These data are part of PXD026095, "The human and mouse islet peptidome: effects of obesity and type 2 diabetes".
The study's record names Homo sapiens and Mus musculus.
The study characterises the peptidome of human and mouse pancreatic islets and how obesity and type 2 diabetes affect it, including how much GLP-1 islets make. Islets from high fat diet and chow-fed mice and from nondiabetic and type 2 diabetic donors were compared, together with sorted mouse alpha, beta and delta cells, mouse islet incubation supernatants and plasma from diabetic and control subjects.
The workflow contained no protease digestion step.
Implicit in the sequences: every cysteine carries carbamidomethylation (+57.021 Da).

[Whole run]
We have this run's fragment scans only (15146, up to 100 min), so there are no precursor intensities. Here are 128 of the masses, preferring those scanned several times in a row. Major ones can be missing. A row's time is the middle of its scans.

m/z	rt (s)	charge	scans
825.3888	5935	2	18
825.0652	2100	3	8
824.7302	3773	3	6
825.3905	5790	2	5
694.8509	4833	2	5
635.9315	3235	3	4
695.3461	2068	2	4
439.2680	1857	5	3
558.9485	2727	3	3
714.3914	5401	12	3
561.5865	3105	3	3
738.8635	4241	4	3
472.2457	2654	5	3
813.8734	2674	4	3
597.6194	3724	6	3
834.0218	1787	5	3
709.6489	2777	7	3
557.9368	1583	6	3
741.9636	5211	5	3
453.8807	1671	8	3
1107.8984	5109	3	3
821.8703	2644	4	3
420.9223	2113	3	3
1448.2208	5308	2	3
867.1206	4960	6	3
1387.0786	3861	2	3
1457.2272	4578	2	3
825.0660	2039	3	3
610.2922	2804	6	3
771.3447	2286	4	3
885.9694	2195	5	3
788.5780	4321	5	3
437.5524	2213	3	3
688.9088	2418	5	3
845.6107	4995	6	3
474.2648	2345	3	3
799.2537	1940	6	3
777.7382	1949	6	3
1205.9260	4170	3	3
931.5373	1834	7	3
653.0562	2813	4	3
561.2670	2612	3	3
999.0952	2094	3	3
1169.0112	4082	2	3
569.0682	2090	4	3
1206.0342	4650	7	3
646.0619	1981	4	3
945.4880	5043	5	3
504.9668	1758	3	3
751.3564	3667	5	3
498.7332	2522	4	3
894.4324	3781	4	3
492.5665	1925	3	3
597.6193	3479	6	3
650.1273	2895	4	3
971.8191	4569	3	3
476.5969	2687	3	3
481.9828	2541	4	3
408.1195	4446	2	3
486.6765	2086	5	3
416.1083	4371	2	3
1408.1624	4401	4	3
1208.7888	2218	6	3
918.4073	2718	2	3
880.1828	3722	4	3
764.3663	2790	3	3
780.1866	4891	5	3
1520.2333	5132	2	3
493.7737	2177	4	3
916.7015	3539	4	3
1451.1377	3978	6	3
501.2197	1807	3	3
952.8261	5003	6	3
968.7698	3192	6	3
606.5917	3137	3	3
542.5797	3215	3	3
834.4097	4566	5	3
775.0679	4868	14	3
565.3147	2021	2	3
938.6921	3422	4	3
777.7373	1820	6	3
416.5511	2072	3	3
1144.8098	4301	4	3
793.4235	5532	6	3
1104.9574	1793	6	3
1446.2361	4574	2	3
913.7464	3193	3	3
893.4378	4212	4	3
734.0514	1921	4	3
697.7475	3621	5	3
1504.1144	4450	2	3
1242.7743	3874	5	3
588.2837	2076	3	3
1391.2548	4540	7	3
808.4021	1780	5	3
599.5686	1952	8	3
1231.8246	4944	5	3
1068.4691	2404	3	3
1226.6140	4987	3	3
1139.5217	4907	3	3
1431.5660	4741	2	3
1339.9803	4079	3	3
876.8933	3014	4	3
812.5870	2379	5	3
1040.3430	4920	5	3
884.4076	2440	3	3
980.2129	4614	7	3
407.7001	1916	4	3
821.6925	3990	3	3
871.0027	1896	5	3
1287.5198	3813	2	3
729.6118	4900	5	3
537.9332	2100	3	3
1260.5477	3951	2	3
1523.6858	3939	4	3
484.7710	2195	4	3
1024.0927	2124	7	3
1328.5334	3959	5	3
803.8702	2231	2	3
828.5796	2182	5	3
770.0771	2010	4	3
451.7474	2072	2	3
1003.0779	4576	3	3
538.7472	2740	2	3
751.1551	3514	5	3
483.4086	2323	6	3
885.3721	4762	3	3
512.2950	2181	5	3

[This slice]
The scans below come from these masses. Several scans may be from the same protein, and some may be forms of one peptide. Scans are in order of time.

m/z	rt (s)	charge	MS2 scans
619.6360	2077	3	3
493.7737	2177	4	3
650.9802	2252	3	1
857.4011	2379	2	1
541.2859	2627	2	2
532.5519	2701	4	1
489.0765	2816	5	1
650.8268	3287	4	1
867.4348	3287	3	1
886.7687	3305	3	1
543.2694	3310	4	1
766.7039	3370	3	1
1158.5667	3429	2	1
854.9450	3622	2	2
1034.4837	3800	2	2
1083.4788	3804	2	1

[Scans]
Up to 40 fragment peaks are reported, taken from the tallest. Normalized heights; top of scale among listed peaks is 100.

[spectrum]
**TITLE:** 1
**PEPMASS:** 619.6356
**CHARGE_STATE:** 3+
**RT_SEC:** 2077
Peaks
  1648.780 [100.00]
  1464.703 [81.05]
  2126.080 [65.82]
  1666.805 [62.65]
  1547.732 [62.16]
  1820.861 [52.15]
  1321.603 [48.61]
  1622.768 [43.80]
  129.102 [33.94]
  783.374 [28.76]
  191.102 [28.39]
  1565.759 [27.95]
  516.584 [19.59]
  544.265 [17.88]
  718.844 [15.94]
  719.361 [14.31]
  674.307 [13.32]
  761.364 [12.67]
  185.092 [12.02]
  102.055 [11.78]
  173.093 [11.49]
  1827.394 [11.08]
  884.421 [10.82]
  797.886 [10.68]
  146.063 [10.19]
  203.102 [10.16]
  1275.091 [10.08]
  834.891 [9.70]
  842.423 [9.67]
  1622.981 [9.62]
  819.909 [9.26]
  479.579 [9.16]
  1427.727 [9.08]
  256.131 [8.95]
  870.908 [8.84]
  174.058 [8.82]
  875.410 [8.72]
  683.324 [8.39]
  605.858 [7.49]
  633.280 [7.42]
Likeliest peptide: [Acetyl]-MEEPQRARSHTVTTTA, probability 90%
Identified fragments: 1648.780 b14-H2O | 1464.703 b12 | 1666.805 b14 | 1547.732 b13-H2O | 783.374 b13(2+) | 191.102 y2 | 1565.759 b13 | 674.307 b11-H2O(2+) | 185.092 internal TT-H2O | 102.055 E immonium | 173.093 y2-H2O | 884.421 b15(2+) | 146.063 a1 | 203.102 internal TT | 842.423 y15(2+) | 174.058 b1 | 875.410 b15-H2O(2+) | 683.324 b11(2+)

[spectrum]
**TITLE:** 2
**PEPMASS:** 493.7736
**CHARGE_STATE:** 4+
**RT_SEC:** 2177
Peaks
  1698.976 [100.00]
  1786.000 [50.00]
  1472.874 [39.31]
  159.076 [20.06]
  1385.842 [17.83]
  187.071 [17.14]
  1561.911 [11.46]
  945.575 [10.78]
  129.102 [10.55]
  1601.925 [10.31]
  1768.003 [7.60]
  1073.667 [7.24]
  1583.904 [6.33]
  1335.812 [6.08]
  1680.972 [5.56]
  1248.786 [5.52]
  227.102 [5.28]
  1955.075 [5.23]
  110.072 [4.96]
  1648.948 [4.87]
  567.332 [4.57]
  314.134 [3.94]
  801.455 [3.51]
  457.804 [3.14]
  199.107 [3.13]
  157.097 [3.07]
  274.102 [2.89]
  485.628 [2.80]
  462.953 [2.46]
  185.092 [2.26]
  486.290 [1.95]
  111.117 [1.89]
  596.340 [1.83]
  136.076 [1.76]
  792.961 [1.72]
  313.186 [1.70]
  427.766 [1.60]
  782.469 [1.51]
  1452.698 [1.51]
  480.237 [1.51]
Likeliest peptide: DASPESPSKKGPIPIRRH, probability 90%
Identified fragments: 1698.976 y15 | 1786.000 y16 | 1472.874 y13 | 159.076 a2 | 1385.842 y12 | 187.071 b2 | 945.575 y8 | 1601.925 y14 | 1768.003 y16-H2O | 1073.667 y9 | 1583.904 y14-H2O | 1680.972 y15-H2O | 227.102 internal PE | 110.072 H immonium | 314.134 internal SPE | 801.455 y14(2+) | 199.107 internal PE-CO | 157.097 internal SP-CO | 274.102 b3 | 185.092 internal SP | 313.186 internal PSK

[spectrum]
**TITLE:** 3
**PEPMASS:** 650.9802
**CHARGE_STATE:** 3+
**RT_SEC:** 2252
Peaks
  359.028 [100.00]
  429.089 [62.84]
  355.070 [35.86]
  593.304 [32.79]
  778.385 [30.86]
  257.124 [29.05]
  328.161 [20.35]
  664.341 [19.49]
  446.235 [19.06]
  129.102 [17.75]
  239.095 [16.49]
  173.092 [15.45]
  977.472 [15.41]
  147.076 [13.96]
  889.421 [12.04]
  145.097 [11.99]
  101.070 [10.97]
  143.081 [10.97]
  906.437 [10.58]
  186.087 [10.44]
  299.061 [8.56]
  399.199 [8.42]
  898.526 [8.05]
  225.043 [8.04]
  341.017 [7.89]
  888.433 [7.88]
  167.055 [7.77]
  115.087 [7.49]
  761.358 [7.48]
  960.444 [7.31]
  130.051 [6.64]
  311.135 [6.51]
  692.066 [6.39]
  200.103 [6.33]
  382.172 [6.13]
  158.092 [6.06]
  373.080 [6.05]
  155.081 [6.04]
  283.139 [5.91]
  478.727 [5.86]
Likeliest peptide: AANAASTAASSAAQNAFKGNQ, probability 99%
Identified fragments: 593.304 y5 | 778.385 y7 | 257.124 b3 | 328.161 b4 | 664.341 y6 | 446.235 y4 | 173.092 internal TA | 977.472 y9 | 147.076 y1 | 889.421 y8-NH3 | 145.097 internal TA-CO | 101.070 Q immonium | 143.081 b2 | 906.437 y8 | 186.087 internal AN | 399.199 b5 | 115.087 a2 | 761.358 y7-NH3 | 960.444 y9-NH3 | 130.051 y1-NH3 | 311.135 b4-NH3 | 200.103 internal AQ | 382.172 b5-NH3 | 158.092 internal AN-CO | 155.081 internal TA-H2O

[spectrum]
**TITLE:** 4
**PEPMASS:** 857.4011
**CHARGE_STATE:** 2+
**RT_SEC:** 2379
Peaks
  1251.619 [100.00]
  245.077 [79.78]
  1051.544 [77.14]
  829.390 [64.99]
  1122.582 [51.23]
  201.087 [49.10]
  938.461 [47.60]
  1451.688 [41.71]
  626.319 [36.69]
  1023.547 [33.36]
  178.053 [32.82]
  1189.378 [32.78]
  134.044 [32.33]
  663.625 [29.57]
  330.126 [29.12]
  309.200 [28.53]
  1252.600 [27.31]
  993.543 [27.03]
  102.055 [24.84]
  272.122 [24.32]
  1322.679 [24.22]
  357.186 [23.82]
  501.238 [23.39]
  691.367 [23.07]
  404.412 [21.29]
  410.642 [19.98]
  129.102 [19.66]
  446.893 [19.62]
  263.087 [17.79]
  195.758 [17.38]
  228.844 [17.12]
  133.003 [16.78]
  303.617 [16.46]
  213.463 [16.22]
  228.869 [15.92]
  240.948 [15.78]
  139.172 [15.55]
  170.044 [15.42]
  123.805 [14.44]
Likeliest peptide: AERPLNEQIAEAEED, probability 99%
Identified fragments: 1251.619 b11 | 245.077 y2-H2O | 1051.544 b9 | 1122.582 b10 | 201.087 b2 | 938.461 b8 | 1451.688 b13 | 626.319 b11(2+) | 1023.547 a9 | 134.044 y1 | 330.126 internal EAE | 102.055 E immonium | 272.122 internal AEA | 1322.679 b12 | 357.186 b3 | 263.087 y2

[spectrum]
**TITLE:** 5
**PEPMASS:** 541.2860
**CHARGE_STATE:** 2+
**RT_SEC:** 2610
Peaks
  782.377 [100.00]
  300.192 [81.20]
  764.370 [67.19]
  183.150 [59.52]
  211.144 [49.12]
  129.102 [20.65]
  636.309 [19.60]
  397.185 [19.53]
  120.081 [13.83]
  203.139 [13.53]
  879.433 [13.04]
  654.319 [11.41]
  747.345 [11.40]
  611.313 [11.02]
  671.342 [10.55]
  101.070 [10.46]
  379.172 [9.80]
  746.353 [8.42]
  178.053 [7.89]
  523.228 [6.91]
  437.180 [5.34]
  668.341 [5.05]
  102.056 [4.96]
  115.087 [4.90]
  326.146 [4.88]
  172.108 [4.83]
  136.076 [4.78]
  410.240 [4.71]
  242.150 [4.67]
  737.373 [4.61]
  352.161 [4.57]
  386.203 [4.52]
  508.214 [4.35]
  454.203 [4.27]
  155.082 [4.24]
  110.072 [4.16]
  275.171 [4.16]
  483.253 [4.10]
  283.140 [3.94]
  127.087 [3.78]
Likeliest peptide: GGGPGAGSLQPLA, probability 99%
Identified fragments: 782.377 b10 | 300.192 y3 | 764.370 b10-H2O | 183.150 internal PL-CO | 211.144 internal PL | 636.309 b9-H2O | 397.185 b6 | 203.139 y2 | 879.433 b11 | 654.319 b9 | 101.070 Q immonium | 379.172 b6-H2O | 523.228 b8-H2O | 326.146 b5 | 410.240 y4-H2O | 242.150 internal LQ | 386.203 internal GSLQ | 454.203 b7 | 155.082 internal GP | 483.253 internal PGAGSL | 283.140 internal GPGA | 127.087 internal GP-CO

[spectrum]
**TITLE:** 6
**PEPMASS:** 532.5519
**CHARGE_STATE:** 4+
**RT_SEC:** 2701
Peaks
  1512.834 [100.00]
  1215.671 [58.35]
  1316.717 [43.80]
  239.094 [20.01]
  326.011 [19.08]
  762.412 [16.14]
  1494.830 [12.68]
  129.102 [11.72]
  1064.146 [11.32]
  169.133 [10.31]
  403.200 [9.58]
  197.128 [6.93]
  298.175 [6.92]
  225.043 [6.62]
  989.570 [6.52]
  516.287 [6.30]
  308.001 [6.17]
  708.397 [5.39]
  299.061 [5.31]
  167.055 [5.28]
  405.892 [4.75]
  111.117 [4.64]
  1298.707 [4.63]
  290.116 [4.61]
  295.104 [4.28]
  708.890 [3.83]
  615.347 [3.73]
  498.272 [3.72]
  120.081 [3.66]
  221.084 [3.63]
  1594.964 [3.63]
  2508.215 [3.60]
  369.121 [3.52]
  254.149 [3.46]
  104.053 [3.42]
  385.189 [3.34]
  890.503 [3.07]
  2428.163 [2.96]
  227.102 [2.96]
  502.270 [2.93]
Likeliest peptide: LSAMLVPVTPEVKPKRTSSS, probability 90%
Identified fragments: 1512.834 y14 | 1215.671 y11 | 1316.717 y12 | 762.412 y7 | 1494.830 y14-H2O | 169.133 internal VP-CO | 403.200 b4 | 197.128 internal VP | 298.175 internal PVT | 989.570 y9 | 516.287 b5 | 708.397 y13(2+) | 405.892 y11(3+) | 1298.707 y12-H2O | 290.116 internal SAM | 615.347 b6 | 498.272 b5-H2O | 254.149 b3-H2O | 104.053 M immonium | 385.189 b4-H2O | 890.503 y8 | 227.102 internal PE

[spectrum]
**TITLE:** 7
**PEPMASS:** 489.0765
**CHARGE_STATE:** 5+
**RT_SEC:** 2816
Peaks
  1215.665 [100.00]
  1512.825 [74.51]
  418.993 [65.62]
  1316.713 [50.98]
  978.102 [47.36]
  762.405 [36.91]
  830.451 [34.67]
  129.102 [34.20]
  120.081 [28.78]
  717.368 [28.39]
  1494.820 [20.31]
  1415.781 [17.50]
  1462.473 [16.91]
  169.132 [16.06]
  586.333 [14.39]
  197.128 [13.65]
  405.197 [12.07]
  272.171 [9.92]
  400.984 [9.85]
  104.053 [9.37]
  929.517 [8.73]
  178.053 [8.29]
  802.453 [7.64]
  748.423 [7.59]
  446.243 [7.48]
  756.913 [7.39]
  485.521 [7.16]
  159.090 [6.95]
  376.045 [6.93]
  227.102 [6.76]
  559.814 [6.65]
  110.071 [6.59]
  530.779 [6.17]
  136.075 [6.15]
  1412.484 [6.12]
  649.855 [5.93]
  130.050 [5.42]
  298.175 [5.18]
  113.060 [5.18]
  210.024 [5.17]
Against scan 6, this peptide measures about 314.17 Da heavier. Recurring here: that scan's y7, y11, y12 and y14. Shifted by that mass: scan 6's b4 to 717.368 (b7 here), b5 to 830.451 (b8 here), b6 to 929.517 (b9 here).
Likeliest peptide: SARLSAMLVPVTPEVKPKRTSSS, probability 90%
Identified fragments: 1215.665 y11 | 1512.825 y14 | 1316.713 y12 | 762.405 y7 | 830.451 b8 | 717.368 b7 | 1494.820 y14-H2O | 1415.781 y13 | 169.132 internal VP-CO | 586.333 b6 | 197.128 internal VP | 104.053 M immonium | 929.517 b9 | 802.453 a8 | 756.913 y14(2+) | 227.102 internal PE | 559.814 y10(2+) | 649.855 y12-H2O(2+) | 298.175 internal PVT

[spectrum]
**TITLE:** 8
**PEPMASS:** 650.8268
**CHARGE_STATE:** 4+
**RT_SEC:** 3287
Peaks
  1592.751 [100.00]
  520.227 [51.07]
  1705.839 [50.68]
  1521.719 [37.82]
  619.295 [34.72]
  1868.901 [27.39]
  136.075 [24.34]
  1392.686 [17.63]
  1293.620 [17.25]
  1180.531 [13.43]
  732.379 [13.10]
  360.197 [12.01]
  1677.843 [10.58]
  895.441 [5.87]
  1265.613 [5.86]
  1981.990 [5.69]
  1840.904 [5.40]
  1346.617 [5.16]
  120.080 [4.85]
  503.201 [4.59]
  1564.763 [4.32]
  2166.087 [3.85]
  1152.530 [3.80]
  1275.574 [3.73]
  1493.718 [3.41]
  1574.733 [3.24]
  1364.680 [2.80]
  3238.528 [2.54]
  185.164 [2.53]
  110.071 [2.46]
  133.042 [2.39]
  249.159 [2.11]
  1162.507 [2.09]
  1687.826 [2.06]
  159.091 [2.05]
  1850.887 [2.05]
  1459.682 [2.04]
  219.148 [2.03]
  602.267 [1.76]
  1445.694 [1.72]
Likeliest peptide: FVNQHLCGSHLVEALYLVCGER-[Amidated], probability 90%
Identified fragments: 1592.751 b14 | 520.227 y4 | 1705.839 b15 | 1521.719 b13 | 619.295 y5 | 1868.901 b16 | 136.075 Y immonium | 1392.686 b12 | 1293.620 b11 | 1180.531 b10 | 732.379 y6 | 360.197 y3 | 1677.843 a15 | 895.441 y7 | 1265.613 a11 | 1981.990 b17 | 1840.904 a16 | 120.080 F immonium | 503.201 y4-NH3 | 1564.763 a14 | 1152.530 a10 | 1493.718 a13 | 1574.733 b14-H2O | 1364.680 a12 | 110.071 H immonium | 133.042 C(cam) immonium | 1162.507 b10-H2O | 1687.826 b15-H2O | 1850.887 b16-H2O | 219.148 a2 | 602.267 y5-NH3

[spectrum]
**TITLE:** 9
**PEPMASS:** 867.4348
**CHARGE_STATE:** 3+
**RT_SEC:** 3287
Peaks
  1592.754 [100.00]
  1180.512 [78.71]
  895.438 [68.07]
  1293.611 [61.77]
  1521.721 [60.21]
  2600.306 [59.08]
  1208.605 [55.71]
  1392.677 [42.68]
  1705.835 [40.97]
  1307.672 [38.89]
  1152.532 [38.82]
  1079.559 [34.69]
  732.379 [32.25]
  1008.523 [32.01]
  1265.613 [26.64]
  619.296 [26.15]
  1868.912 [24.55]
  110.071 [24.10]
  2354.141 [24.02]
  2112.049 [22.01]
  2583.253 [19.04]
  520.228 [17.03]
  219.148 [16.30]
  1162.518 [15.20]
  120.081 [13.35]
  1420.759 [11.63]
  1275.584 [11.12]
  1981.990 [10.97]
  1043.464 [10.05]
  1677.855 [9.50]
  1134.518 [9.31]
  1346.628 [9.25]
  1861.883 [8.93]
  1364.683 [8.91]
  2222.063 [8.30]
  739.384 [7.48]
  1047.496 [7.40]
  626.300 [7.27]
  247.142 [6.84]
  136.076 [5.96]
Same neutral mass as scan 8, in a different charge state and at about the same time. Recurring here: that scan's b14, b15, b16, b17, y4, y5, y6 and y7.
Likeliest peptide: FVNQHLCGSHLVEALYLVCGER-[Amidated], probability 99%
Identified fragments: 1592.754 b14 | 1180.512 b10 | 895.438 y7 | 1293.611 b11 | 1521.721 b13 | 1208.605 y10 | 1392.677 b12 | 1705.835 b15 | 1307.672 y11 | 1152.532 a10 | 1079.559 y9 | 732.379 y6 | 1008.523 y8 | 1265.613 a11 | 619.296 y5 | 1868.912 b16 | 110.071 H immonium | 2354.141 y20 | 2112.049 y18 | 520.228 y4 | 219.148 a2 | 1162.518 b10-H2O | 120.081 F immonium | 1420.759 y12 | 1275.584 b11-H2O | 1981.990 b17 | 1043.464 b9 | 1677.855 a15 | 1861.883 y16 | 1364.683 a12 | 2222.063 y19-H2O | 739.384 b6 | 626.300 b5 | 247.142 b2 | 136.076 Y immonium

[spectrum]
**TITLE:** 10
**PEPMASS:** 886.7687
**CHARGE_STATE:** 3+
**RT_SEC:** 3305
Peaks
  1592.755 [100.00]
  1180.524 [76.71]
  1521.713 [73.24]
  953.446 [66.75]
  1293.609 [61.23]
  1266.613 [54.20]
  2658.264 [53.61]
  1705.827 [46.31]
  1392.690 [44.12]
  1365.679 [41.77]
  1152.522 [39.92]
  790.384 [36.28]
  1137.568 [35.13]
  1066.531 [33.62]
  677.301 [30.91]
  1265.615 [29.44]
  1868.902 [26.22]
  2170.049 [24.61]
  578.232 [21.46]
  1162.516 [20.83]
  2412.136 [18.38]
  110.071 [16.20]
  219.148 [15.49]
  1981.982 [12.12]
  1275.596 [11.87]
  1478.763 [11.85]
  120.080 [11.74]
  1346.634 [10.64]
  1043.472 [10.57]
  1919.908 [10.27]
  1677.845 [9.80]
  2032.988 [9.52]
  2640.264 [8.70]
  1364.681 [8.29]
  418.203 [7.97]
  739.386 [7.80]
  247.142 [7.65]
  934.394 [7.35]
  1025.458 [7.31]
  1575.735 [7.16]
Relative to scan 9, this peptide measures about 58.00 Da heavier. Recurring here: that scan's b10, b11, b12, b13, b14, b15, b16 and b17. Shifted by that mass: scan 9's y4 to 578.232 (y5 here), y5 to 677.301 (y6 here), y6 to 790.384 (y7 here), y7 to 953.446 (y8 here), y8 to 1066.531 (y9 here).
Likeliest peptide: FVNQHLCGSHLVEALYLVCGERG, probability 99%
Identified fragments: 1592.755 b14 | 1180.524 b10 | 1521.713 b13 | 953.446 y8 | 1293.609 b11 | 1266.613 y11 | 2658.264 parent | 1705.827 b15 | 1392.690 b12 | 1365.679 y12 | 790.384 y7 | 1137.568 y10 | 1066.531 y9 | 677.301 y6 | 1265.615 a11 | 1868.902 b16 | 2170.049 y19 | 578.232 y5 | 1162.516 b10-H2O | 2412.136 y21 | 110.071 H immonium | 219.148 a2 | 1981.982 b17 | 1275.596 b11-H2O | 1478.763 y13 | 120.080 F immonium | 1043.472 b9 | 1919.908 y17 | 1677.845 a15 | 2032.988 y18 | 1364.681 a12 | 418.203 y4 | 739.386 b6 | 247.142 b2 | 1025.458 b9-H2O | 1575.735 b14-NH3

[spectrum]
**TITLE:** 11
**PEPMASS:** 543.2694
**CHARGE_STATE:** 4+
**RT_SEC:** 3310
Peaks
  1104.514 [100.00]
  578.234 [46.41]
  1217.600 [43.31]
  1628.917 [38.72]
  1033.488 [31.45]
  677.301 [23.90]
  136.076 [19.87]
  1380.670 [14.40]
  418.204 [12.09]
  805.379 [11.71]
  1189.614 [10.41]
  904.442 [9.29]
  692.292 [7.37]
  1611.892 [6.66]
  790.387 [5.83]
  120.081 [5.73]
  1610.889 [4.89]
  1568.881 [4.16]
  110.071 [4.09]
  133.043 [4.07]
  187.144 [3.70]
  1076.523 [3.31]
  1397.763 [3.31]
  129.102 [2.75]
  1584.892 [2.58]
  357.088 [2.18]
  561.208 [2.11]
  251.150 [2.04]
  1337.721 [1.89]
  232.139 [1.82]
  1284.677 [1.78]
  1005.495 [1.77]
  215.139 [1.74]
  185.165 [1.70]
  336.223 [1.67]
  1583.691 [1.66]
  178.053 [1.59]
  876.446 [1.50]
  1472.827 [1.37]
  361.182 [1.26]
Relative to scan 10, the neutral mass is about 488.24 Da lighter. Recurring here: scan 10's y4, y5, y6 and y7. Shifted by that mass: that scan's b6 to 251.150 (b2 here), b10 to 692.292 (b6 here), b11 to 805.379 (b7 here), b12 to 904.442 (b8 here), b13 to 1033.488 (b9 here).
Likeliest peptide: HLCGSHLVEALYLVCGERG, probability 99%
Identified fragments: 1104.514 b10 | 578.234 y5 | 1217.600 b11 | 1033.488 b9 | 677.301 y6 | 136.076 Y immonium | 1380.670 b12 | 418.204 y4 | 805.379 b7 | 1189.614 a11 | 904.442 b8 | 692.292 b6 | 790.387 y7 | 110.071 H immonium | 133.043 C(cam) immonium | 1076.523 a10 | 561.208 y5-NH3 | 251.150 b2 | 232.139 y2 | 1005.495 a9 | 876.446 a8 | 361.182 y3

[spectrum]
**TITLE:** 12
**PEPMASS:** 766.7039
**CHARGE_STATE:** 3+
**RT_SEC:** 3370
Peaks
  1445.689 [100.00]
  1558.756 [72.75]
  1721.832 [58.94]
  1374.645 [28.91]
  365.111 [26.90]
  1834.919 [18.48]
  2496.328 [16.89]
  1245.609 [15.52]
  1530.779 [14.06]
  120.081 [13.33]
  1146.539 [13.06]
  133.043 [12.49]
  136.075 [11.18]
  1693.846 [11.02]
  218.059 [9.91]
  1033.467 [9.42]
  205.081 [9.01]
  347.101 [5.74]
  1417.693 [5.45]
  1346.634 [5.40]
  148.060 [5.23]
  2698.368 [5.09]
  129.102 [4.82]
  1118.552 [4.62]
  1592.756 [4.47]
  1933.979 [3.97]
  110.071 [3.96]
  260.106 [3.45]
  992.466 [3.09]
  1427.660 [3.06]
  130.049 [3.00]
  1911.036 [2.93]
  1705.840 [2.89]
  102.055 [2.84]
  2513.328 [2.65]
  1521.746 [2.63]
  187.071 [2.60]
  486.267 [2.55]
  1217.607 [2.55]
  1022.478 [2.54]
Likeliest peptide: VNQHLCGSHLVEALYLVCGE, probability 99%
Identified fragments: 1445.689 b13 | 1721.832 b15 | 1374.645 b12 | 365.111 y3 | 1834.919 b16 | 1245.609 b11 | 1146.539 b10 | 133.043 C(cam) immonium | 136.075 Y immonium | 1693.846 a15 | 218.059 internal CG | 1033.467 b9 | 205.081 y2 | 347.101 y3-H2O | 1417.693 a13 | 148.060 y1 | 1118.552 a10 | 1933.979 b17 | 110.071 H immonium | 260.106 internal VC | 130.049 y1-H2O | 102.055 E immonium | 187.071 y2-H2O | 1217.607 a11

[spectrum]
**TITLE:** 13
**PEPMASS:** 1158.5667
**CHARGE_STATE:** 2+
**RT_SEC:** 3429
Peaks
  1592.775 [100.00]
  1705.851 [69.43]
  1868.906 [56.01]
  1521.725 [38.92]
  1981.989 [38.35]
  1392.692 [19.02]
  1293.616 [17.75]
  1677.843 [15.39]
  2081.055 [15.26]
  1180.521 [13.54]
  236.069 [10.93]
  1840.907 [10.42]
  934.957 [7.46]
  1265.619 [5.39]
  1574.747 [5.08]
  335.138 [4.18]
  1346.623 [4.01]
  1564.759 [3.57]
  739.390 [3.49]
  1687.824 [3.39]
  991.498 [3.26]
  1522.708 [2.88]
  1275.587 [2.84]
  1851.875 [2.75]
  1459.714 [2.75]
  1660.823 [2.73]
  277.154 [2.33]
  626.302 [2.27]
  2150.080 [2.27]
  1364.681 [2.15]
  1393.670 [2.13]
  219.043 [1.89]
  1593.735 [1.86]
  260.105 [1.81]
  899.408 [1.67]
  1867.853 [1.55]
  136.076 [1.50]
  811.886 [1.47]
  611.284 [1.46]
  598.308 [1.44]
Against scan 10, the neutral mass is about 342.17 Da lighter. Shared peaks include scan 10's b6, b10, b11, b12, b13, b15, b16 and b17. Moved by the same mass: that scan's y5 to 236.069 (y2 here), y6 to 335.138 (y3 here), y8 to 611.284 (y5 here).
Likeliest peptide: FVNQHLCGSHLVEALYLVCG, probability 99%
Identified fragments: 1705.851 b15 | 1868.906 b16 | 1521.725 b13 | 1981.989 b17 | 1392.692 b12 | 1293.616 b11 | 1677.843 a15 | 2081.055 b18 | 1180.521 b10 | 236.069 y2 | 1840.907 a16 | 934.957 b16(2+) | 1265.619 a11 | 1574.747 b14-H2O | 335.138 y3 | 739.390 b6 | 1687.824 b15-H2O | 991.498 b17(2+) | 1851.875 b16-NH3 | 277.154 internal LY | 626.302 b5 | 1364.681 a12 | 260.105 internal VC | 136.076 Y immonium | 611.284 y5 | 598.308 a5

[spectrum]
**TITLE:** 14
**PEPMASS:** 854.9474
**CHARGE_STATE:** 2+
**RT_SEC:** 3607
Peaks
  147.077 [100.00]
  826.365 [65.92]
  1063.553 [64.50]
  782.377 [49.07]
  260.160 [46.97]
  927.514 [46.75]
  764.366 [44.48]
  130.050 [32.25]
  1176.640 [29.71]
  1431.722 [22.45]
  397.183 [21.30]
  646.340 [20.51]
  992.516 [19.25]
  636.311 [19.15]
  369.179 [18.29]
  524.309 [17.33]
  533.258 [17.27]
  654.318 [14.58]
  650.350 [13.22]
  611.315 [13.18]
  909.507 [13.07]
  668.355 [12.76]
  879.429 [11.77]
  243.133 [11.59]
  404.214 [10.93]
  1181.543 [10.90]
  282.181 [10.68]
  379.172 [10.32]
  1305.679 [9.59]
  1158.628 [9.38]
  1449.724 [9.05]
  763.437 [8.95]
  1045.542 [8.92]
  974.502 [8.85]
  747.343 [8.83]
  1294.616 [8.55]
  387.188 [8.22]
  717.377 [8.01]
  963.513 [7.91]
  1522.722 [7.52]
Against scan 5, this peptide measures about 627.32 Da heavier. Recurring here: scan 5's b6, b9, b10 and b11. Shifted by that mass: scan 5's y3 to 927.514 (y9 here).
Likeliest peptide: GGGPGAGSLQPLALEGSLQ, probability 99%
Identified fragments: 147.077 y1 | 1063.553 b13 | 782.377 b10 | 260.160 y2 | 927.514 y9 | 764.366 b10-H2O | 130.050 y1-NH3 | 1176.640 b14 | 1431.722 b17-H2O | 397.183 b6 | 646.340 y6 | 992.516 b12 | 636.311 b9-H2O | 524.309 internal PLALE | 533.258 y5 | 654.318 b9 | 909.507 y9-H2O | 879.429 b11 | 243.133 y2-NH3 | 404.214 y4 | 282.181 internal PLA | 379.172 b6-H2O | 1305.679 b15 | 1158.628 b14-H2O | 1449.724 b17 | 1045.542 b13-H2O | 974.502 b12-H2O | 387.188 y4-NH3 | 717.377 y7

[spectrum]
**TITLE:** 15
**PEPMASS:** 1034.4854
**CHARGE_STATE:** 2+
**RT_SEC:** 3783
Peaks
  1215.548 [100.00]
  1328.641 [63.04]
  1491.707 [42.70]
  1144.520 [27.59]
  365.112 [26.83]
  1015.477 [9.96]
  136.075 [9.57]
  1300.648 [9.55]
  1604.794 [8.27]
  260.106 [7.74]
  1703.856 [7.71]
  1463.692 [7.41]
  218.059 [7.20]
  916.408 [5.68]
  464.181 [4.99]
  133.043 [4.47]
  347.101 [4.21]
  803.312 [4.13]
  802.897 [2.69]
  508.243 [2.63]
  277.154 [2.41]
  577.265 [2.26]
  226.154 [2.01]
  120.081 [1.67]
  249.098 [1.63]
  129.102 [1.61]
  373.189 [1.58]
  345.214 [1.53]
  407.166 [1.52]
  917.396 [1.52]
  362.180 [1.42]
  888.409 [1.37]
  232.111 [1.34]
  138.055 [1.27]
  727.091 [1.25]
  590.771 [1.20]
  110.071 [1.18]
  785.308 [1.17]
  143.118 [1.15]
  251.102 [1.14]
Compared with scan 12, this peptide measures about 230.13 Da lighter. The peaks in common include scan 12's y3. Shifted by that mass: scan 12's b10 to 916.408 (b8 here), b11 to 1015.477 (b9 here), b12 to 1144.520 (b10 here), b13 to 1215.548 (b11 here), b15 to 1491.707 (b13 here).
Likeliest peptide: [Gln->pyro-Glu]-QHLCGSHLVEALYLVCGE, probability 99%
Identified fragments: 1215.548 b11 | 1328.641 b12 | 1491.707 b13 | 1144.520 b10 | 365.112 y3 | 1015.477 b9 | 136.075 Y immonium | 1300.648 a12 | 1604.794 b14 | 260.106 internal VC | 1703.856 b15 | 218.059 internal CG | 916.408 b8 | 464.181 y4 | 133.043 C(cam) immonium | 347.101 y3-H2O | 802.897 b14(2+) | 508.243 b9(2+) | 277.154 internal LY | 577.265 y5 | 249.098 b2 | 373.189 internal LVC | 362.180 b3 | 888.409 a8 | 232.111 internal VC-CO | 110.071 H immonium | 785.308 b7-H2O

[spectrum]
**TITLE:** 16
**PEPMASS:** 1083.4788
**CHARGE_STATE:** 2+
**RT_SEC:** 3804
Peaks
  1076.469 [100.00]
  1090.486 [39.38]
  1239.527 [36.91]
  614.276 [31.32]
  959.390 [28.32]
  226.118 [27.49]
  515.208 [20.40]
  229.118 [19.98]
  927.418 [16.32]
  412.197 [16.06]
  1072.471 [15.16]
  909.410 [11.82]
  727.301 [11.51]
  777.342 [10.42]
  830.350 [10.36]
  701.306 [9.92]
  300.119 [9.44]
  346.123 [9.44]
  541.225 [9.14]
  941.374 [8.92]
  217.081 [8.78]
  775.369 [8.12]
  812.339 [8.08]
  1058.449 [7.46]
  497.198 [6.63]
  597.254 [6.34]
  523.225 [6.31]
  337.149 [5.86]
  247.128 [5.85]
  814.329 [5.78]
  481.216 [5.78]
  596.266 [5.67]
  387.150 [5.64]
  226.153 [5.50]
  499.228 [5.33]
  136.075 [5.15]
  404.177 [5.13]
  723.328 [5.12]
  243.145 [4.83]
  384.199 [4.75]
Likeliest peptide: ADEPQWSLYPSDSQVSEEV, probability 90%
Identified fragments: 1076.469 y10 | 1090.486 b9 | 1239.527 y11 | 614.276 internal PSDSQV | 226.118 internal PQ | 515.208 internal PSDSQ | 229.118 y2-H2O | 927.418 b8 | 412.197 internal PQW | 1072.471 b9-H2O | 909.410 b8-H2O | 727.301 b6 | 300.119 internal PSD | 346.123 internal SEE | 541.225 b5 | 217.081 internal SE | 775.369 internal PQWSLY | 1058.449 y10-H2O | 247.128 y2 | 814.329 b7 | 387.150 internal PSDS | 499.228 internal PQWS | 136.075 Y immonium

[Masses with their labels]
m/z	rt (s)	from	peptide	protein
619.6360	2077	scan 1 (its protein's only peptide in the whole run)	[Acetyl]-MEEPQRARSHTVTTTA	CMTM8 (rests on one peptide)
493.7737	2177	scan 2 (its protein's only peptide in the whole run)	DASPESPSKKGPIPIRRH	GNAS (rests on one peptide)
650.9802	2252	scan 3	AANAASTAASSAAQNAFKGNQ	SCAMP1
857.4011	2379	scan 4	AERPLNEQIAEAEED	SCG3
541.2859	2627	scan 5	GGGPGAGSLQPLA	INS
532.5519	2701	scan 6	LSAMLVPVTPEVKPKRTSSS	HMGN5
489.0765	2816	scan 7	SARLSAMLVPVTPEVKPKRTSSS	HMGN5
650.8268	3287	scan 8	FVNQHLCGSHLVEALYLVCGER-[Amidated]	INS (or a close relative)
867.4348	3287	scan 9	FVNQHLCGSHLVEALYLVCGER-[Amidated]	INS (or a close relative)
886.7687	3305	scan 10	FVNQHLCGSHLVEALYLVCGERG	INS (or a close relative)
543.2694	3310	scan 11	HLCGSHLVEALYLVCGERG	INS (or a close relative)
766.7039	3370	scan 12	VNQHLCGSHLVEALYLVCGE	INS (or a close relative)
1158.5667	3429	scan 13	FVNQHLCGSHLVEALYLVCG	INS (or a close relative)
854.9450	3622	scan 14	GGGPGAGSLQPLALEGSLQ	INS
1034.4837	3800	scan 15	[Gln->pyro-Glu]-QHLCGSHLVEALYLVCGE	INS (or a close relative)
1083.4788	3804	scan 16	ADEPQWSLYPSDSQVSEEV	CHGB

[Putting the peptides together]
- Scans 5, 8, 9, 10, 11, 12, 13, 14 and 15: 8 peptides of Insulin (INS, P01308, Homo sapiens). These scans cover residues 25-47 and 69-87 of its 110 residues. 6 of the peptides could also come from a close relative.
- Scans 6 and 7: 2 peptides of High mobility group nucleosome-binding domain-containing protein 5 (HMGN5, P82970, Homo sapiens). These scans cover residues 20-42 of its 282 residues.